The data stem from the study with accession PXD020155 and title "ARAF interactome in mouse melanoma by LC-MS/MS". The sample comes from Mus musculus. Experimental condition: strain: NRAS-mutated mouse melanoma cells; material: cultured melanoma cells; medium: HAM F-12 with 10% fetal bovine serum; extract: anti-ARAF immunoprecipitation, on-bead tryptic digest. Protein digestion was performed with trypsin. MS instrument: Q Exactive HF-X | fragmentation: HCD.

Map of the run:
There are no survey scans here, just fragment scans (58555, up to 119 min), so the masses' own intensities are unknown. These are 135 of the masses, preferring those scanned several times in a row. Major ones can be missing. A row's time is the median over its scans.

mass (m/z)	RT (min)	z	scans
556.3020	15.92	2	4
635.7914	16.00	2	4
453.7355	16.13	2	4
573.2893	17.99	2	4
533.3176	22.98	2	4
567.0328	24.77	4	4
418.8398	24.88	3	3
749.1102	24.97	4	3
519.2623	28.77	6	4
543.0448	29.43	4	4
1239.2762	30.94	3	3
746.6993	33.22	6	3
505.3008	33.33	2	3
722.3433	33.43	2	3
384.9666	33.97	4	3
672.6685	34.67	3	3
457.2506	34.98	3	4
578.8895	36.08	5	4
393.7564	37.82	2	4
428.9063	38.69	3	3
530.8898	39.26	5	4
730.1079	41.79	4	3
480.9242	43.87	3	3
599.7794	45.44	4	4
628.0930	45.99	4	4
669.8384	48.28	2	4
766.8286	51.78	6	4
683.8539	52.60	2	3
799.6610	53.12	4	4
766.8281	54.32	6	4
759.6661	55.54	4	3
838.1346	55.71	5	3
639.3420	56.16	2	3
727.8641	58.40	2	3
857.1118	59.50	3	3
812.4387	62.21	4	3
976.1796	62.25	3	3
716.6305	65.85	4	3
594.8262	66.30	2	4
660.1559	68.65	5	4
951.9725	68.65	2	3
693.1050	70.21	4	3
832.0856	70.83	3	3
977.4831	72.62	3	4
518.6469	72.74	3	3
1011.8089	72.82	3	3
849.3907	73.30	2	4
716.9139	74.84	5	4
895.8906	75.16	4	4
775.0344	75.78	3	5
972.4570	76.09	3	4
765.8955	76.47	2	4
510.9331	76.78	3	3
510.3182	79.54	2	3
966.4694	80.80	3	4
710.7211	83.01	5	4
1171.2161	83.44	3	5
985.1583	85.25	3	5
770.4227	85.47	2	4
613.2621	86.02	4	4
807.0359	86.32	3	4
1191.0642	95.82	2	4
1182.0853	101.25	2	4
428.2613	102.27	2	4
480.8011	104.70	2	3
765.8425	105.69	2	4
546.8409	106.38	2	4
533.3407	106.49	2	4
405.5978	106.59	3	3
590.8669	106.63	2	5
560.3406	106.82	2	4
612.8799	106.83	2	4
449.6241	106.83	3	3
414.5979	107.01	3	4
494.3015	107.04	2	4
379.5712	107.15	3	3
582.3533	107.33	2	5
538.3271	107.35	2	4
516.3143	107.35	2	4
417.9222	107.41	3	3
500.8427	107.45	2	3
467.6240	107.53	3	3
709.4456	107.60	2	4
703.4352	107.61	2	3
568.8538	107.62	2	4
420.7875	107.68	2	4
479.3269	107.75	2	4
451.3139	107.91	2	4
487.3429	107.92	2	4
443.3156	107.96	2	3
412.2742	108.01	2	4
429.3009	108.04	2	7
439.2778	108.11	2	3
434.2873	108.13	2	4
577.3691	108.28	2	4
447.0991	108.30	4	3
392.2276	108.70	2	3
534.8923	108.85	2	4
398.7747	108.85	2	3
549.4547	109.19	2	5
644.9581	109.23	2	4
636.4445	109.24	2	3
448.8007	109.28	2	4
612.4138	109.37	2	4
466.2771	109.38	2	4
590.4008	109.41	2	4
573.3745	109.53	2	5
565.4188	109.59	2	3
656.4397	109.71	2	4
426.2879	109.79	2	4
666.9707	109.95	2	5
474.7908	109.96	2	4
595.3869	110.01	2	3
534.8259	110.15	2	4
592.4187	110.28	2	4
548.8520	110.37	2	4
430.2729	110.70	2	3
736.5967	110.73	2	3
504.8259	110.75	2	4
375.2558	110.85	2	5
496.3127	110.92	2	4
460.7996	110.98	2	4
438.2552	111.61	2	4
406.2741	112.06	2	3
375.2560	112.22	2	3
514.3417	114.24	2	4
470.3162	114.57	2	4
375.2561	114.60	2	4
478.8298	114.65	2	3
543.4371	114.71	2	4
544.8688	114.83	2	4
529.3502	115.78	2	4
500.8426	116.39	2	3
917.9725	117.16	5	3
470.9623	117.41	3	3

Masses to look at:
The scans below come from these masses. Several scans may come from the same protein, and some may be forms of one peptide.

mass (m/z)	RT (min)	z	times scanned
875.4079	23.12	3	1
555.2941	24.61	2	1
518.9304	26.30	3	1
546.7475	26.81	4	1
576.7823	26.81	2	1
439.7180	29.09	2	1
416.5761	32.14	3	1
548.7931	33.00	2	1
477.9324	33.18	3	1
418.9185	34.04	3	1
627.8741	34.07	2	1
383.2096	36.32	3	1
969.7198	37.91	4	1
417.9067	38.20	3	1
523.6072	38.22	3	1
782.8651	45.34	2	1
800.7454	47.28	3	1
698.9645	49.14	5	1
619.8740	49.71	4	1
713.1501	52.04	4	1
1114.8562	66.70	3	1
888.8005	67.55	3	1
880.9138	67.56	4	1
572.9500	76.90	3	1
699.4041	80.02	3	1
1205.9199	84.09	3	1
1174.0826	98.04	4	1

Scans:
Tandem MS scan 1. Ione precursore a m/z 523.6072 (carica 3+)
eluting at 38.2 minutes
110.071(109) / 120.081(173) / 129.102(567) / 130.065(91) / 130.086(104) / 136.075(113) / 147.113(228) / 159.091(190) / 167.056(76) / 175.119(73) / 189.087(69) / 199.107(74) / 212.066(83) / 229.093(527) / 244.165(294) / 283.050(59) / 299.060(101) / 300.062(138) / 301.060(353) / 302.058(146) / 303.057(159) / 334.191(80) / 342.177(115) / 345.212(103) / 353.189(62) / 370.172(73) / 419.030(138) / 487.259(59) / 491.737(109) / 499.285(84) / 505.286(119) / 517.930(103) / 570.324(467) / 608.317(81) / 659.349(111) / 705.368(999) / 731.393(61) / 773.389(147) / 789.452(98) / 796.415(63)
Peak assignments:
  147.113 y1+
  244.165 y2+
  345.212 y3+
  659.349 y5+
  773.389 y6+
  499.285 b5+
  570.324 b6+
  334.191 b7++
  796.415 b8+
  129.102 y1-H2O+
  130.086 y1-NH3+
  491.737 y8-NH3++
  517.930 parent-NH3+++
  159.091 immonium W
Putative peptide: AGLKEAPENWQTPK (prob. 99%)
Source protein: Small ribosomal subunit protein mS38 (Aurkaip1, Q9DCJ7)

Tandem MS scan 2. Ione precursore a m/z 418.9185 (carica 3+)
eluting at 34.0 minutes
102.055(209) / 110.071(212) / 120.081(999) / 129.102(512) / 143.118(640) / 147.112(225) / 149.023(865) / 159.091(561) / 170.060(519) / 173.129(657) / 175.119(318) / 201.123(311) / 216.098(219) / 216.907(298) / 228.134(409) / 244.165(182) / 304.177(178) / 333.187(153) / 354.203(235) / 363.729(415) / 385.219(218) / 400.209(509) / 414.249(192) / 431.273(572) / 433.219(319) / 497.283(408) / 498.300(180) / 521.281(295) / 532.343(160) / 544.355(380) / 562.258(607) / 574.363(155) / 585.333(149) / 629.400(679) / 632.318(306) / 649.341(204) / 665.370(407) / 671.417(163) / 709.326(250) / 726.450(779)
Peak assignments:
  147.112 y1+
  532.343 y5+
  629.400 y6+
  726.450 y7+
  363.729 y7++
  414.249 y8++
  201.123 b2+
  129.102 y1-H2O+
  173.129 a2+
Putative peptide: ISLNTPPGTKVK (prob. 99%)
Source protein: Tudor domain-containing protein 3 (Tdrd3, Q91W18)

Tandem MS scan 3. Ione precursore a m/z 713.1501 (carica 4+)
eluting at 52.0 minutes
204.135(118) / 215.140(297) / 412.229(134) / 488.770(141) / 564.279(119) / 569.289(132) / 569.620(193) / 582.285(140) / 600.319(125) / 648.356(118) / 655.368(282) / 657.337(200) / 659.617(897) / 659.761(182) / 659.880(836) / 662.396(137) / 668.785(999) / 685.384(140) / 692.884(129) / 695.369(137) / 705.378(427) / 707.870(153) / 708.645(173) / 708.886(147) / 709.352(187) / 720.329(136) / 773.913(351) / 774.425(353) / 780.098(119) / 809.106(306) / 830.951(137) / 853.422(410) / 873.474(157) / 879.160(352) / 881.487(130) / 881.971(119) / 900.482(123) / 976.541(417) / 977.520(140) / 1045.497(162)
Peak assignments:
  204.135 y2+
  412.229 y4+
  648.356 y6+
  705.378 y7+
  976.541 y10+
  488.770 y10++
  780.098 y22+++
  809.106 y23+++
  879.160 y25+++
  659.617 y25++++
  215.140 b2+
  708.645 parent-H2O++++
  708.886 parent-NH3++++
  564.279 int(PLSHE)
Putative peptide: LTPLSHEVISRQATINIGTIGHVAHGK (prob. 90%)
Source protein: Eukaryotic translation initiation factor 2 subunit 3, X-linked (Eif2s3x, Q9Z0N1)

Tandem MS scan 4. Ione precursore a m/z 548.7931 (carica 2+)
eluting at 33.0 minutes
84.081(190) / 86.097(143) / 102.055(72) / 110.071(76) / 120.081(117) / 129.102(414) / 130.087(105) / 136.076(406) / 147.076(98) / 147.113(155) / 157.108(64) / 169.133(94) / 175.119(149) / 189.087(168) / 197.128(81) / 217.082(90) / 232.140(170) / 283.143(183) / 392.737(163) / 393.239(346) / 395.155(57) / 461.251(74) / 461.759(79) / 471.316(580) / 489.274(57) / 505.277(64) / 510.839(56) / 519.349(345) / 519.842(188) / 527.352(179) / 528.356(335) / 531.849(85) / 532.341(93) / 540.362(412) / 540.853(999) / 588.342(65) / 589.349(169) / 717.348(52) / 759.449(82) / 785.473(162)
Peak assignments:
  147.113 y1+
  461.251 y4+
  589.349 y5+
  759.449 y7+
  461.759 y8++
  505.277 y9++
  395.155 b4+
  129.102 y1-H2O+
  130.087 y1-NH3+
  147.076 a2+
  84.081 immonium K-NH3
  86.097 immonium L/I
  136.076 immonium Y
Putative peptide: SSYGLKGAWK (prob. 99%)
Source protein: Ubiquitin-associated protein 2 (Ubap2, Q91VX2)

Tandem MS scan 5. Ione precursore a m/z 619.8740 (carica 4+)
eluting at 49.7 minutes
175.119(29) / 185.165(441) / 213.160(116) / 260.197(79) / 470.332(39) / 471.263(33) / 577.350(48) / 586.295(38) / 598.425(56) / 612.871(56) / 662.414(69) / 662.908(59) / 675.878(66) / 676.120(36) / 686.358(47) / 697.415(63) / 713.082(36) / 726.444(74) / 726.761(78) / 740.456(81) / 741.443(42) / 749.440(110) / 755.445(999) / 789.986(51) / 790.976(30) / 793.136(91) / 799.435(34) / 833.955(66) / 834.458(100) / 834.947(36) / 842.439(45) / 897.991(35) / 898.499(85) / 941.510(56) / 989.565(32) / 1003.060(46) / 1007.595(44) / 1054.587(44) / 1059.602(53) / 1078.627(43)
Peak assignments:
  260.197 y2+
  470.332 y4+
  598.425 y5+
  577.350 y11++
  612.871 y12++
  662.414 y13++
  740.456 y15++
  789.986 y16++
  697.415 y21+++
  726.444 y22+++
  755.445 y23+++
  793.136 y24+++
  213.160 b2+
  799.435 b8+
  898.499 b9+
  1054.587 b11+
  185.165 a2+
Putative peptide: VISSANRAVVGVVAGGGRIDKPILK (prob. 99%)
Source protein: Large ribosomal subunit protein uL2 (Rpl8, P62918)

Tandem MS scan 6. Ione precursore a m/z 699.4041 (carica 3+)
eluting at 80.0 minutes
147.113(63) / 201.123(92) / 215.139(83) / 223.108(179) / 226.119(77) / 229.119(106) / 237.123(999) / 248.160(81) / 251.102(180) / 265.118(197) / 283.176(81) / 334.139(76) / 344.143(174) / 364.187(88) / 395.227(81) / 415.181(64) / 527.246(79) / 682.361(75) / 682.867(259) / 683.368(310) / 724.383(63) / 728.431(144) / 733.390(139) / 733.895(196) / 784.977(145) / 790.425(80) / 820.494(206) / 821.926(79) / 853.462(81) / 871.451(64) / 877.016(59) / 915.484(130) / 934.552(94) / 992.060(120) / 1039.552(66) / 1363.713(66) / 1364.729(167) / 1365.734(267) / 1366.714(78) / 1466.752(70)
Peak assignments:
  147.113 y1+
  728.431 y12++
  784.977 y13++
  820.494 y14++
  934.552 y16++
  992.060 y17++
  229.119 b2+
  344.143 b3+
  853.462 b15-H2O++
  201.123 a2+
  415.181 int(DDLA)
Putative peptide: LDDLALLEDLEKQRALIK (prob. 90%)
Source protein: Serine/threonine-protein kinase PRP4 homolog (Prp4k, Q61136)

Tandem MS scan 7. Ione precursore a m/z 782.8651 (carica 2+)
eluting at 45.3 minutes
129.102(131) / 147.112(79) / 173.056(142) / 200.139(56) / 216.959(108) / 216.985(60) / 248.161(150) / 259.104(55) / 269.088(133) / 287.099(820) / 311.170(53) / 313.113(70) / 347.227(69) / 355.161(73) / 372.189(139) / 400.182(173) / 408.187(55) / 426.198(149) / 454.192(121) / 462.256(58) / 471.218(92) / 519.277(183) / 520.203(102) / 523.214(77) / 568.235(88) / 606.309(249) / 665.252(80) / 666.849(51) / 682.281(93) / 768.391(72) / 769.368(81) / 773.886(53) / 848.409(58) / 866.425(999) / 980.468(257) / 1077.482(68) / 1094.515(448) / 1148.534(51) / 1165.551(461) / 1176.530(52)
Peak assignments:
  147.112 y1+
  248.161 y2+
  347.227 y3+
  462.256 y4+
  519.277 y5+
  606.309 y6+
  769.368 y7+
  866.425 y8+
  980.468 y9+
  1094.515 y10+
  1165.551 y11+
  173.056 b2+
  287.099 b3+
  400.182 b4+
  471.218 b5+
  129.102 y1-H2O+
  848.409 y8-H2O+
  1077.482 y10-NH3+
  269.088 b3-H2O+
  454.192 b5-NH3+
  568.235 b6-NH3+
  682.281 b7-NH3+
  259.104 a3+
  372.189 a4+
  520.203 int(PYSGD)
Putative peptide: DGNLANNPYSGDVTK (prob. 99%)
Source protein: Ubiquitin-associated protein 2 (Ubap2, Q91VX2)

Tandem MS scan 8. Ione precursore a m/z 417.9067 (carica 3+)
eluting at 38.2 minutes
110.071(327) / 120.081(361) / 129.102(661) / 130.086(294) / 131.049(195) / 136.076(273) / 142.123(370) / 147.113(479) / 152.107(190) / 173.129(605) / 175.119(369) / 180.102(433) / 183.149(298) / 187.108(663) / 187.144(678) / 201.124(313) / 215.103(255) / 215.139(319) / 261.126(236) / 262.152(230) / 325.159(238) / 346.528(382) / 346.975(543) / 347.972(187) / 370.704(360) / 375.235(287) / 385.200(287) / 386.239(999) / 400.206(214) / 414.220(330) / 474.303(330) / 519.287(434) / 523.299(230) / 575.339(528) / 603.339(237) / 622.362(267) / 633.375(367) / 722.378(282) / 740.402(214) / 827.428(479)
Peak assignments:
  175.119 y1+
  262.152 y2+
  375.235 y3+
  474.303 y4+
  603.339 y5+
  740.402 y6+
  370.704 y6++
  827.428 y7+
  414.220 y7++
  519.287 y9++
  346.528 y9+++
  215.139 b2+
  187.144 a2+
  110.071 immonium H
Putative peptide: LTPLSHEVISR (prob. 99%)
Source protein: Eukaryotic translation initiation factor 2 subunit 3, X-linked (Eif2s3x, Q9Z0N1)

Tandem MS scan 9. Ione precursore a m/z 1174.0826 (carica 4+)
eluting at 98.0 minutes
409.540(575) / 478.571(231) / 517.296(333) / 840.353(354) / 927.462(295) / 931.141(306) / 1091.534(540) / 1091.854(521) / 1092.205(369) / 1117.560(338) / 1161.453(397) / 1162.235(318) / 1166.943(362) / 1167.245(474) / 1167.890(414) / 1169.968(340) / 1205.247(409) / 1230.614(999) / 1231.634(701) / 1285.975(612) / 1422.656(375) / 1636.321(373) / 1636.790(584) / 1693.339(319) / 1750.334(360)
Peak assignments: -
Putative peptide: no peptide assigned

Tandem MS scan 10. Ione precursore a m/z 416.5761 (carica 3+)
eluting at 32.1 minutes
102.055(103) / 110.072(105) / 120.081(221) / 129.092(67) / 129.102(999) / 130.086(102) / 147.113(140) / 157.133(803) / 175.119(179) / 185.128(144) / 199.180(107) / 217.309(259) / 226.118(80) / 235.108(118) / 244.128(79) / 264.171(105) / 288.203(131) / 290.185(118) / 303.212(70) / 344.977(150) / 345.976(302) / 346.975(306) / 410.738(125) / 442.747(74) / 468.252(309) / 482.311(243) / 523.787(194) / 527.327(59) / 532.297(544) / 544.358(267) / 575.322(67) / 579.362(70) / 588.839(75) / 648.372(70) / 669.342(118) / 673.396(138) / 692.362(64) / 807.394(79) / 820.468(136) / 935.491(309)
Peak assignments:
  147.113 y1+
  303.212 y2+
  544.358 y4+
  673.396 y5+
  820.468 y6+
  410.738 y6++
  935.491 y7+
  468.252 y7++
  532.297 y8++
  588.839 y9++
  185.128 b2+
  575.322 b5+
  129.102 y1-H2O+
  130.086 y1-NH3+
  527.327 y4-NH3+
  264.171 y4-NH3++
  523.787 y8-NH3++
  157.133 a2+
  244.128 int(KD)
  102.055 immonium E
  120.081 immonium F
Putative peptide: ALKDFEQLRK (prob. 99%)
Source protein: U3 small nucleolar RNA-associated protein 14 homolog A (Utp14a, Q640M1)

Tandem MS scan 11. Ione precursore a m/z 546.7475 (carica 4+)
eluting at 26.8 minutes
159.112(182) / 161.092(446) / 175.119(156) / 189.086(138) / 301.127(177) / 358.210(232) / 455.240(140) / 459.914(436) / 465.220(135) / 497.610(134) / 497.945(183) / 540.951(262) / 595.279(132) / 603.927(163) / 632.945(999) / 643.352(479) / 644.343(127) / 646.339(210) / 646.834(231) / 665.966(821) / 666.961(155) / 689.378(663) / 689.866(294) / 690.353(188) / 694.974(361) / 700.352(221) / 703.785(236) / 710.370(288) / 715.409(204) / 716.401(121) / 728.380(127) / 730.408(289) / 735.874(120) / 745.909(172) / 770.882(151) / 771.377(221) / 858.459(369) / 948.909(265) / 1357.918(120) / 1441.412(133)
Peak assignments: -
Putative peptide: unknown

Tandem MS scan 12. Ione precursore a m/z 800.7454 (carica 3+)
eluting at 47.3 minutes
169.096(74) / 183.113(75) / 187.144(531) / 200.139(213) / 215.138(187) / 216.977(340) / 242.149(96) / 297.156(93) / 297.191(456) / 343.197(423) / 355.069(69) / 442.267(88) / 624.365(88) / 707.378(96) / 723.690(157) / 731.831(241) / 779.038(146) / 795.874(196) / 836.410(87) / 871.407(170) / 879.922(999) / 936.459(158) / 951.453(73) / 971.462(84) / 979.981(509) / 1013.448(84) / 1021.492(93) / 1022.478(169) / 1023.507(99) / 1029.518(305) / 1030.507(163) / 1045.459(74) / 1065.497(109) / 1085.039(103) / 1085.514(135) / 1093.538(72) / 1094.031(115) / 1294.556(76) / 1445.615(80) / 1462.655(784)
Peak assignments:
  707.378 y5+
  836.410 y6+
  951.453 y7+
  1065.497 y8+
  1294.556 y10+
  1462.655 y12+
  731.831 y12++
  795.874 y13++
  879.922 y15++
  936.459 y16++
  979.981 y17++
  1029.518 y18++
  1093.538 y19++
  215.138 b2+
  343.197 b3+
  442.267 b4+
  1445.615 y12-NH3+
  871.407 y15-NH3++
  971.462 y17-NH3++
  1085.039 y19-NH3++
  624.365 b6-H2O+
  187.144 a2+
  169.096 int(PA)
  200.139 int(AK)
  242.149 int(LQ)
  297.191 int(PAK)
  1094.031 y19++ isotope
Putative peptide: TLQVSLPAKPANDNDEFEKQR (prob. 99%)
Source protein: Tudor domain-containing protein 3 (Tdrd3, Q91W18)

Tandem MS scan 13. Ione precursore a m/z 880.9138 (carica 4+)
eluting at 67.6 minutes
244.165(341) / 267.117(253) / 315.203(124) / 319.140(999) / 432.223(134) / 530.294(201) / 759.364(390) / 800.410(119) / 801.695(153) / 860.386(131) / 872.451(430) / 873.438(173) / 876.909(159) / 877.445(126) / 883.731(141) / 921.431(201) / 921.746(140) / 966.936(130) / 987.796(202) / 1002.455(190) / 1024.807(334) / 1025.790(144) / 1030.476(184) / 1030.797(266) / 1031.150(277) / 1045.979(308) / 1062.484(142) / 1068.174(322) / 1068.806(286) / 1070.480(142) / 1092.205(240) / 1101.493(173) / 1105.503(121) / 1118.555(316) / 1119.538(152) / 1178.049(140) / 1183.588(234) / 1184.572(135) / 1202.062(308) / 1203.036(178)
Peak assignments: -
Putative peptide: no confident match

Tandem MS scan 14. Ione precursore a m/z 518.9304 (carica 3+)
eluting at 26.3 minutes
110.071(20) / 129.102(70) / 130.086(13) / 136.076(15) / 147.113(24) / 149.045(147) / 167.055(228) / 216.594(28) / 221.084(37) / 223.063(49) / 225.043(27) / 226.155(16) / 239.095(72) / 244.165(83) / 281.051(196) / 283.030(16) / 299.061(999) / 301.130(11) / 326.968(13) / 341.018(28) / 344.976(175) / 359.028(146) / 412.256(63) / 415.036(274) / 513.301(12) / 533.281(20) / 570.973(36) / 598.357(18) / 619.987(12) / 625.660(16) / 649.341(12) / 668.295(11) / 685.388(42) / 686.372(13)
Peak assignments:
  147.113 y1+
  244.165 y2+
  412.256 y4+
  598.357 y6+
  685.388 y7+
  668.295 b6+
  129.102 y1-H2O+
  130.086 y1-NH3+
  226.155 y2-H2O+
  110.071 immonium H
Putative peptide: SQHTVDTTSSVPAPK (prob. 90%)
Source protein: Ubiquitin-associated protein 2 (Ubap2, Q91VX2)

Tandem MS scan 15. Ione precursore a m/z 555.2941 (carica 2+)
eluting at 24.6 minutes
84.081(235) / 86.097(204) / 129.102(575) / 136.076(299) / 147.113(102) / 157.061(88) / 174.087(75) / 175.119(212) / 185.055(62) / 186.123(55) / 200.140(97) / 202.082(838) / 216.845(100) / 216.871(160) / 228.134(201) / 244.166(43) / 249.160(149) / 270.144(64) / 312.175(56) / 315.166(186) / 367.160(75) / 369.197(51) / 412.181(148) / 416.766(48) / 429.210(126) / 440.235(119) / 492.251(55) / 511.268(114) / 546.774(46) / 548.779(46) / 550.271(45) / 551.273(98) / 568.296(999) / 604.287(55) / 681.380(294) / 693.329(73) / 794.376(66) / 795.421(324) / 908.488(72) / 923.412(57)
Peak assignments:
  175.119 y1+
  312.175 y2+
  369.197 y3+
  440.235 y4+
  511.268 y5+
  568.296 y6+
  681.380 y7+
  795.421 y8+
  908.488 y9+
  202.082 b2+
  315.166 b3+
  429.210 b4+
  551.273 y6-NH3+
  185.055 b2-NH3+
  412.181 b4-NH3+
  174.087 a2+
  546.774 parent-NH3++
  200.140 int(NL-CO)
  228.134 int(NL)
  86.097 immonium L/I
Putative peptide: SNLNIGAAGHR (prob. 99%)
Source protein: Tudor domain-containing protein 3 (Tdrd3, Q91W18)

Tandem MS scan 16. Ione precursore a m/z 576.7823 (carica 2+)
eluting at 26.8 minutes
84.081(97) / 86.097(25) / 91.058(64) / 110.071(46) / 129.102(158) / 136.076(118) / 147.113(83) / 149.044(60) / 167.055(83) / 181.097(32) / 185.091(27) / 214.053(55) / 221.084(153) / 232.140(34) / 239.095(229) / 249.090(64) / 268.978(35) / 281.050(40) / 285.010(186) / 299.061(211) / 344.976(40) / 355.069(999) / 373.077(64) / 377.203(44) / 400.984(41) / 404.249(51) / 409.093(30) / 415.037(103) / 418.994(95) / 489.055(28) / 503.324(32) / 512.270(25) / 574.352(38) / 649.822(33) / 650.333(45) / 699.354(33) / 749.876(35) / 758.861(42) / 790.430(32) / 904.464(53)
Peak assignments:
  147.113 y1+
  404.249 y4+
  574.352 y6+
  790.430 y8+
  904.464 y9+
  249.090 b2+
  129.102 y1-H2O+
  185.091 b2-CH4SO+
  84.081 immonium K-NH3
  86.097 immonium L/I
Putative peptide: TM(ox)NSEAVSGLK (prob. 90%)
Source protein: Tudor domain-containing protein 3 (Tdrd3, Q91W18)

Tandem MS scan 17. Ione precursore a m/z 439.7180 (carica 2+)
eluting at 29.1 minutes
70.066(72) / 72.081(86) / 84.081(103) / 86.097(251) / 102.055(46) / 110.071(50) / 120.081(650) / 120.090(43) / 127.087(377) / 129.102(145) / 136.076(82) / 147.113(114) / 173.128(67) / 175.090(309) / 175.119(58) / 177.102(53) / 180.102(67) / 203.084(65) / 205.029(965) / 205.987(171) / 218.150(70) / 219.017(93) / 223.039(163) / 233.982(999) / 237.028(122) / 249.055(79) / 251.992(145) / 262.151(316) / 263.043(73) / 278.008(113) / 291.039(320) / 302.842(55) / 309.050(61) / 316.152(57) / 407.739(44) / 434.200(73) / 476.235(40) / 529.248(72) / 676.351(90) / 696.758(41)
Peak assignments:
  147.113 y1+
  218.150 y2+
  476.235 y4+
  676.351 y6+
  203.084 b2+
  129.102 y1-H2O+
  175.090 a2+
  84.081 immonium K-NH3
  86.097 immonium L/I
  102.055 immonium E
Putative peptide: AMSLEEAK (prob. 90%)
Source protein: U3 small nucleolar RNA-associated protein 14 homolog A (Utp14a, Q640M1) (or a close relative)

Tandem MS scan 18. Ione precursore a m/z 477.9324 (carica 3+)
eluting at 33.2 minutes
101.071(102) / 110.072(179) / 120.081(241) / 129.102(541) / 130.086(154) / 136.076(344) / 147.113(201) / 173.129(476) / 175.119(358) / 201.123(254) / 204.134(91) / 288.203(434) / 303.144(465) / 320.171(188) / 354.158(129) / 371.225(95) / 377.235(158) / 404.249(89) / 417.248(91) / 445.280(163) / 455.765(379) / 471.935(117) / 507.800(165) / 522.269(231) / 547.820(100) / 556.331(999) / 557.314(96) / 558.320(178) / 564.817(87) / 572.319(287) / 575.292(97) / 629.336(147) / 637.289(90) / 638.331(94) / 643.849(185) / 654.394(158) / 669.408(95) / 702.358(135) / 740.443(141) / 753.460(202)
Peak assignments:
  175.119 y1+
  522.269 y4+
  637.289 y5+
  455.765 b9++
  564.817 b11++
  629.336 b12++
  643.849 y11-NH3++
  101.071 a2+
  471.935 parent-H2O+++
  120.081 immonium F
Putative peptide: GAARLRAVDFAER (prob. 90%)
Source protein: Large ribosomal subunit protein uL2 (Rpl8, P62918)

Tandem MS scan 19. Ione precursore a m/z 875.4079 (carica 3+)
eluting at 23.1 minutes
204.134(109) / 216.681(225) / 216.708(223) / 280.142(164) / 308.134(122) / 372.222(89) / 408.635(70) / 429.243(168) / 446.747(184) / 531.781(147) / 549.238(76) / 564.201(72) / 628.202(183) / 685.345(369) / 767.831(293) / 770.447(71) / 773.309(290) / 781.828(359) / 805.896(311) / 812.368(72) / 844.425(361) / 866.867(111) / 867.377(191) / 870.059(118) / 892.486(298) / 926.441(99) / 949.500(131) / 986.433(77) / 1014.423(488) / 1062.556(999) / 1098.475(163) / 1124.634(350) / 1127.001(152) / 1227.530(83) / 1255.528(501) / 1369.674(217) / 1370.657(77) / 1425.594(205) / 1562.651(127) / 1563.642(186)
Peak assignments:
  204.134 y2+
  892.486 y10+
  446.747 y10++
  949.500 y11+
  1062.556 y12+
  531.781 y12++
  1369.674 y15+
  685.345 y15++
  805.896 y18++
  926.441 y21++
  773.309 b8+
  1014.423 b11+
  1255.528 b14+
  1425.594 b16+
  1562.651 b17+
  781.828 b17++
  866.867 b19++
  1227.530 a14+
  308.134 int(P(ox)GH)
  549.238 int(P(ox)GAP(ox)GH)
  1563.642 b17+ isotope
Putative peptide: GDRGENGSP(ox)GAP(ox)GAP(ox)GHP(ox)GPPGPVGPSGK (prob. 35%)
Source protein: Collagen alpha-1(III) chain (Col3a1, P08121), if the peptide is right

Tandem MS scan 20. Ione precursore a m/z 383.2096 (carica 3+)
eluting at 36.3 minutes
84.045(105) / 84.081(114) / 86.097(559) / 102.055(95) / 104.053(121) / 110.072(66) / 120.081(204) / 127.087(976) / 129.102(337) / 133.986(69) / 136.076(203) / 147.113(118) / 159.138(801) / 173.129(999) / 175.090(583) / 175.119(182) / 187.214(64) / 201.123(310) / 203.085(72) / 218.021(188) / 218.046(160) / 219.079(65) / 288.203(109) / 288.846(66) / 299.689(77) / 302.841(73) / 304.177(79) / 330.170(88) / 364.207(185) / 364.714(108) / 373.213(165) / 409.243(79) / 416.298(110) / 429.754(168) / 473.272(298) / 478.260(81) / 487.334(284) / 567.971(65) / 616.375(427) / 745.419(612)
Against scan 17, the neutral mass is about 269.19 Da heavier. Recurring here: that scan's b2+. Shifted by that mass: that scan's y1+ to 416.298 (y3+ here), y2+ to 487.334 (y4+ here), y4+ to 745.419 (y6+ here).
Peak assignments:
  175.119 y1+
  288.203 y2+
  416.298 y3+
  487.334 y4+
  616.375 y5+
  745.419 y6+
  373.213 y6++
  429.754 y7++
  473.272 y8++
  203.085 b2+
  299.689 y5-H2O++
  364.207 y6-H2O++
  175.090 a2+
  173.129 int(SL-CO)
  201.123 int(SL)
  219.079 int(MS)
  84.045 immonium E-H2O
  84.081 immonium K-NH3
  86.097 immonium L/I
  102.055 immonium E
  104.053 immonium M
Putative peptide: AMSLEEAKIR (prob. 99%)
Source protein: U3 small nucleolar RNA-associated protein 14 homolog A (Utp14a, Q640M1) (or a close relative)

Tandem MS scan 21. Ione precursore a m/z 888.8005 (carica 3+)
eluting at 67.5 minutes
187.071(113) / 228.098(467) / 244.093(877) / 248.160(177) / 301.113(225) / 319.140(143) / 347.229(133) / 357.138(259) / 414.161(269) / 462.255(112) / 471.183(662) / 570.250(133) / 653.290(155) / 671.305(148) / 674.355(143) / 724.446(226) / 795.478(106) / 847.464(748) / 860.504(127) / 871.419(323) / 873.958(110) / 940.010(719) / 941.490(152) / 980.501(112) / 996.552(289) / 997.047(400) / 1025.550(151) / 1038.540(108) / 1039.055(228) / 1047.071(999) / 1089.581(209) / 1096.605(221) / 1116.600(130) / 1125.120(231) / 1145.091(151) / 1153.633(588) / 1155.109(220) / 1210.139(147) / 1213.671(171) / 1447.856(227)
Peak assignments:
  248.160 y2+
  347.229 y3+
  462.255 y4+
  860.504 y8+
  847.464 y15++
  940.010 y17++
  996.552 y18++
  1047.071 y19++
  1096.605 y20++
  1125.120 y21++
  1116.600 y21-NH3++
  244.093 int(GGE)
  997.047 y18++ isotope
Putative peptide: AGGETGVTLGQPHLSRQDLATLDVTK (prob. 90%)
Source protein: a variant or close relative of Eukaryotic translation initiation factor 2 subunit 3, X-linked (Eif2s3x, Q9Z0N1)

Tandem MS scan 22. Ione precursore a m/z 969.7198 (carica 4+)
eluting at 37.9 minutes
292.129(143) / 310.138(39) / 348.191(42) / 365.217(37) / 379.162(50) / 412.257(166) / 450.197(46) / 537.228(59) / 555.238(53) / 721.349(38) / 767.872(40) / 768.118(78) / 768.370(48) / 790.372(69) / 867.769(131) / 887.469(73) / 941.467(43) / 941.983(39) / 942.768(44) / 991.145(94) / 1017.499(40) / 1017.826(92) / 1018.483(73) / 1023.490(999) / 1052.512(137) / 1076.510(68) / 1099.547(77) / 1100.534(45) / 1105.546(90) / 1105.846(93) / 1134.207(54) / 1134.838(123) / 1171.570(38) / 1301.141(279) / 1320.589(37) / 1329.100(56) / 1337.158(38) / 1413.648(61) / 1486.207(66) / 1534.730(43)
Peak assignments:
  412.257 y4+
  887.469 y9+
  941.467 y19++
  1301.141 y27++
  867.769 y27+++
  1486.207 y31++
  991.145 y31+++
  1534.730 y32++
  1023.490 y32+++
  1052.512 y33+++
  1134.207 y36+++
  348.191 b3+
  721.349 b7+
  1171.570 y24-H2O++
  790.372 b8-H2O+
  1329.100 b28-NH3++
  292.129 int(YQ)
  310.138 int(PPD)
  365.217 int(VPAP)
  379.162 int(YQS)
  450.197 int(AYQS)
Putative peptide: IAYQSSASPPDSAPGSVANGHGGGRSQHTVDTTSSVPAPK (prob. 60%)
Source protein: Ubiquitin-associated protein 2 (Ubap2, Q91VX2), if the peptide is right

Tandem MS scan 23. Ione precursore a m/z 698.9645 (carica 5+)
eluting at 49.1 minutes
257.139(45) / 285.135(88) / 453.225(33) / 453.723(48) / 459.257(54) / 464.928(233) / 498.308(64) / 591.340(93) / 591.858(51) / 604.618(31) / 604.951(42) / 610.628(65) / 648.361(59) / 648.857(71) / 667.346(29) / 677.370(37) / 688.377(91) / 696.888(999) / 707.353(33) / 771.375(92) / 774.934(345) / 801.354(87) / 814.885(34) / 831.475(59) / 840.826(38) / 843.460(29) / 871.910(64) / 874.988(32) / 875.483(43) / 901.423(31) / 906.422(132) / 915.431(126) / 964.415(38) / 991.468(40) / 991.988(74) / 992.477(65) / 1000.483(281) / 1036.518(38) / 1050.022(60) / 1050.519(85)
Peak assignments:
  498.308 y9++
  591.340 y11++
  648.361 y12++
  696.888 y13++
  464.928 y13+++
  774.934 y15++
  831.475 y16++
  874.988 y17++
  285.135 b2+
  801.354 b7+
  964.415 b8+
  707.353 b12++
  771.375 b13++
  871.910 b15++
  915.431 b16++
  610.628 b16+++
  1000.483 b18++
  1050.022 b19++
  688.377 y13-NH3++
  453.225 b4-H2O+
  906.422 b16-H2O++
  257.139 a2+
  648.857 y12++ isotope
  875.483 y17++ isotope
  1050.519 b19++ isotope
Putative peptide: HFSVNTDYPRPVQSNSLGVPNGETAPPLKGRR (prob. 90%)
Source protein: Tudor domain-containing protein 3 (Tdrd3, Q91W18)

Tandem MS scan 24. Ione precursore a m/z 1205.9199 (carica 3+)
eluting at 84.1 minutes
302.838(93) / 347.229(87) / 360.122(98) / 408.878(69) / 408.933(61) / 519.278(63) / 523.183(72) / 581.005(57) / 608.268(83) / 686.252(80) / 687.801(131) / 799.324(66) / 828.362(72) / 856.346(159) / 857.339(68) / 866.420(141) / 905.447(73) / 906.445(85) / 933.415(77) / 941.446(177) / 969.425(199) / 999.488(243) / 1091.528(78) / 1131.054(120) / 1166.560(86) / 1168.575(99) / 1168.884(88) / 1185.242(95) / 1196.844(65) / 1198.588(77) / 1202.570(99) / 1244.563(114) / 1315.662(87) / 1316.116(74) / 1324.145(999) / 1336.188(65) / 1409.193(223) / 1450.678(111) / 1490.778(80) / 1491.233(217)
Compared with scan 7, this peptide measures about 2051.02 Da heavier. Recurring here: that scan's y3+, y5+ and y8+.
Peak assignments:
  347.229 y3+
  519.278 y5+
  866.420 y8+
  1131.054 y22++
  1166.560 y23++
  1324.145 y26++
  1409.193 y28++
  799.324 b6+
  856.346 b7+
  969.425 b8+
  1315.662 y26-NH3++
  523.183 int(PM(ox)DY)
Putative peptide: LPM(ox)DYYGIPFAAPTALASRDGNLANNPYSGDVTK (prob. 60%)
Source protein: Ubiquitin-associated protein 2 (Ubap2, Q91VX2), if the peptide is right

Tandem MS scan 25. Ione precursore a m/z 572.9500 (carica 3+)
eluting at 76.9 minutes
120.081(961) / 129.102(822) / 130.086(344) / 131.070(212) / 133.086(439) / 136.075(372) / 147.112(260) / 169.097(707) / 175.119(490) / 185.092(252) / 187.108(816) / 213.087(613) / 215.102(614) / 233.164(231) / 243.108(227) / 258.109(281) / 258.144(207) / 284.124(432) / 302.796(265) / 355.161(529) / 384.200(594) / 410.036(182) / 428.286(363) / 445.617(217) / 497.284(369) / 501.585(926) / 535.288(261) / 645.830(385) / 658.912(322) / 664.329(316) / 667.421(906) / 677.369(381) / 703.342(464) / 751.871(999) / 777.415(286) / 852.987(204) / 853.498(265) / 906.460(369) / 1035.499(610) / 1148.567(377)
Peak assignments:
  147.112 y1+
  535.288 y4+
  664.329 y5+
  777.415 y6+
  906.460 y7+
  1035.499 y8+
  645.830 y11++
  703.342 y12++
  751.871 y13++
  501.585 y13+++
  215.102 b2+
  129.102 y1-H2O+
  130.086 y1-NH3+
  258.144 y2-H2O+
  187.108 a2+
  258.109 int(DAA)
  284.124 int(PDA)
  355.161 int(PDAA)
Putative peptide: VDPDAALEELEKMEK (prob. 99%)
Source protein: U3 small nucleolar RNA-associated protein 14 homolog A (Utp14a, Q640M1)

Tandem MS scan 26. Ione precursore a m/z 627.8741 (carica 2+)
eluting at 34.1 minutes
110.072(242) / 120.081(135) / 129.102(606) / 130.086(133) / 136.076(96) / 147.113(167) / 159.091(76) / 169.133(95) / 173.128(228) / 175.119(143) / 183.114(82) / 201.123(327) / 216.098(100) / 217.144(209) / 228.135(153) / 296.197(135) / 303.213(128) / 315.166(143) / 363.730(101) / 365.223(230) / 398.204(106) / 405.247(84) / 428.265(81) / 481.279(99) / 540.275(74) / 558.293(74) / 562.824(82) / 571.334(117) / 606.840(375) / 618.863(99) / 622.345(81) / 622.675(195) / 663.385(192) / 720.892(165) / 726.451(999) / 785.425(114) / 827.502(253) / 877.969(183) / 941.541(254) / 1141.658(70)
Same neutral mass as scan 2, at another charge and at about the same time. The peaks in common include that scan's b2+, y1+, y7+ and y7++.
Peak assignments:
  147.113 y1+
  726.451 y7+
  363.730 y7++
  827.502 y8+
  941.541 y9+
  1141.658 y11+
  571.334 y11++
  201.123 b2+
  129.102 y1-H2O+
  130.086 y1-NH3+
  405.247 y8-H2O++
  562.824 y11-NH3++
  183.114 b2-H2O+
  296.197 b3-H2O+
  173.128 a2+
  618.863 parent-H2O++
  216.098 int(NT)
  228.135 int(LN)
  315.166 int(SLN)
  481.279 int(PPGTK)
Putative peptide: ISLNTPPGTKVK (prob. 99%)
Source protein: Tudor domain-containing protein 3 (Tdrd3, Q91W18)

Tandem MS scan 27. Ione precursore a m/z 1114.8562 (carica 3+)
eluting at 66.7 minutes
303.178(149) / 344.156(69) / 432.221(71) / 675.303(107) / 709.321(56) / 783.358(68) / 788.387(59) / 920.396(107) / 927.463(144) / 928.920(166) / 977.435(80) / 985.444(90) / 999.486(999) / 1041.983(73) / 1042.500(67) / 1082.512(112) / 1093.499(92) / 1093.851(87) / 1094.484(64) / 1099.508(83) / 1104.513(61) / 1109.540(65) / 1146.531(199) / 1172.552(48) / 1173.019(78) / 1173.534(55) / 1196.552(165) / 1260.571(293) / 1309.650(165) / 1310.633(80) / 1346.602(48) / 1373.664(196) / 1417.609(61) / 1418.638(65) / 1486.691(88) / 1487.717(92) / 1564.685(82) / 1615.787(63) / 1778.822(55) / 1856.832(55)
Peak assignments: -
Putative peptide: unassigned

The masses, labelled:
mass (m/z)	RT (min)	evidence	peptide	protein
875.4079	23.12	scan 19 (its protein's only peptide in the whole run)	GDRGENGSP(ox)GAP(ox)GAP(ox)GHP(ox)GPPGPVGPSGK (only a guess)	Col3a1, if the peptide is right (rests on one peptide)
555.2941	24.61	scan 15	SNLNIGAAGHR	Tdrd3
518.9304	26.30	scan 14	SQHTVDTTSSVPAPK	Ubap2
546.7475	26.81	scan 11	unlabelled	-
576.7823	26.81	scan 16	TM(ox)NSEAVSGLK	Tdrd3
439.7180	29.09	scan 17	AMSLEEAK	Utp14a (or a close relative)
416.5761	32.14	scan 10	ALKDFEQLRK	Utp14a
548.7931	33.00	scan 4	SSYGLKGAWK	Ubap2
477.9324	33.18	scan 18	GAARLRAVDFAER	Rpl8
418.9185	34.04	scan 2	ISLNTPPGTKVK	Tdrd3
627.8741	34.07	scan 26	ISLNTPPGTKVK	Tdrd3
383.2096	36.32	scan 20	AMSLEEAKIR	Utp14a (or a close relative)
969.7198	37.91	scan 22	IAYQSSASPPDSAPGSVANGHGGGRSQHTVDTTSSVPAPK (uncertain)	Ubap2, if the peptide is right
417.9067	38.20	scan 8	LTPLSHEVISR	Eif2s3x
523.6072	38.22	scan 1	AGLKEAPENWQTPK	Aurkaip1
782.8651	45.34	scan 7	DGNLANNPYSGDVTK	Ubap2
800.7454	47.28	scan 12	TLQVSLPAKPANDNDEFEKQR	Tdrd3
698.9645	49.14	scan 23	HFSVNTDYPRPVQSNSLGVPNGETAPPLKGRR	Tdrd3
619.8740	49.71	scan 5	VISSANRAVVGVVAGGGRIDKPILK	Rpl8
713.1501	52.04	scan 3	LTPLSHEVISRQATINIGTIGHVAHGK	Eif2s3x
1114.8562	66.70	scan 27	unlabelled	-
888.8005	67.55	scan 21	AGGETGVTLGQPHLSRQDLATLDVTK	a variant or close relative of Eif2s3x
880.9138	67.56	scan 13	unlabelled	-
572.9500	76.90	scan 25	VDPDAALEELEKMEK	Utp14a
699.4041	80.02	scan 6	LDDLALLEDLEKQRALIK	Prp4k
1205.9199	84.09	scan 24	LPM(ox)DYYGIPFAAPTALASRDGNLANNPYSGDVTK (uncertain)	Ubap2, if the peptide is right
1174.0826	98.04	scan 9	unlabelled	-

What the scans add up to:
- Scans 2, 12, 15, 16, 23 and 26: 5 peptides of Tudor domain-containing protein 3 (Tdrd3, Q91W18). These scans cover residues 117-128, 207-227, 252-262, 553-563 and 567-598 of its 743 residues.
- Scans 3, 8 and 21: 3 peptides of Eukaryotic translation initiation factor 2 subunit 3, X-linked (Eif2s3x, Q9Z0N1) or of its close relatives.
- Scans 4, 7 and 14: 3 peptides of Ubiquitin-associated protein 2 (Ubap2, Q91VX2). These scans cover residues 243-252, 652-666 and 868-882 of its 1132 residues. Scans 22 and 24 may belong here too.
- Scans 5 and 18: 2 peptides of Large ribosomal subunit protein uL2 (Rpl8, P62918). These scans cover residues 25-37 and 157-181 of its 257 residues.
- Scans 10, 17, 20 and 25: 4 peptides of U3 small nucleolar RNA-associated protein 14 homolog A (Utp14a, Q640M1). These scans cover residues 214-223 and 264-288 of its 767 residues. 2 of the peptides could also come from a close relative.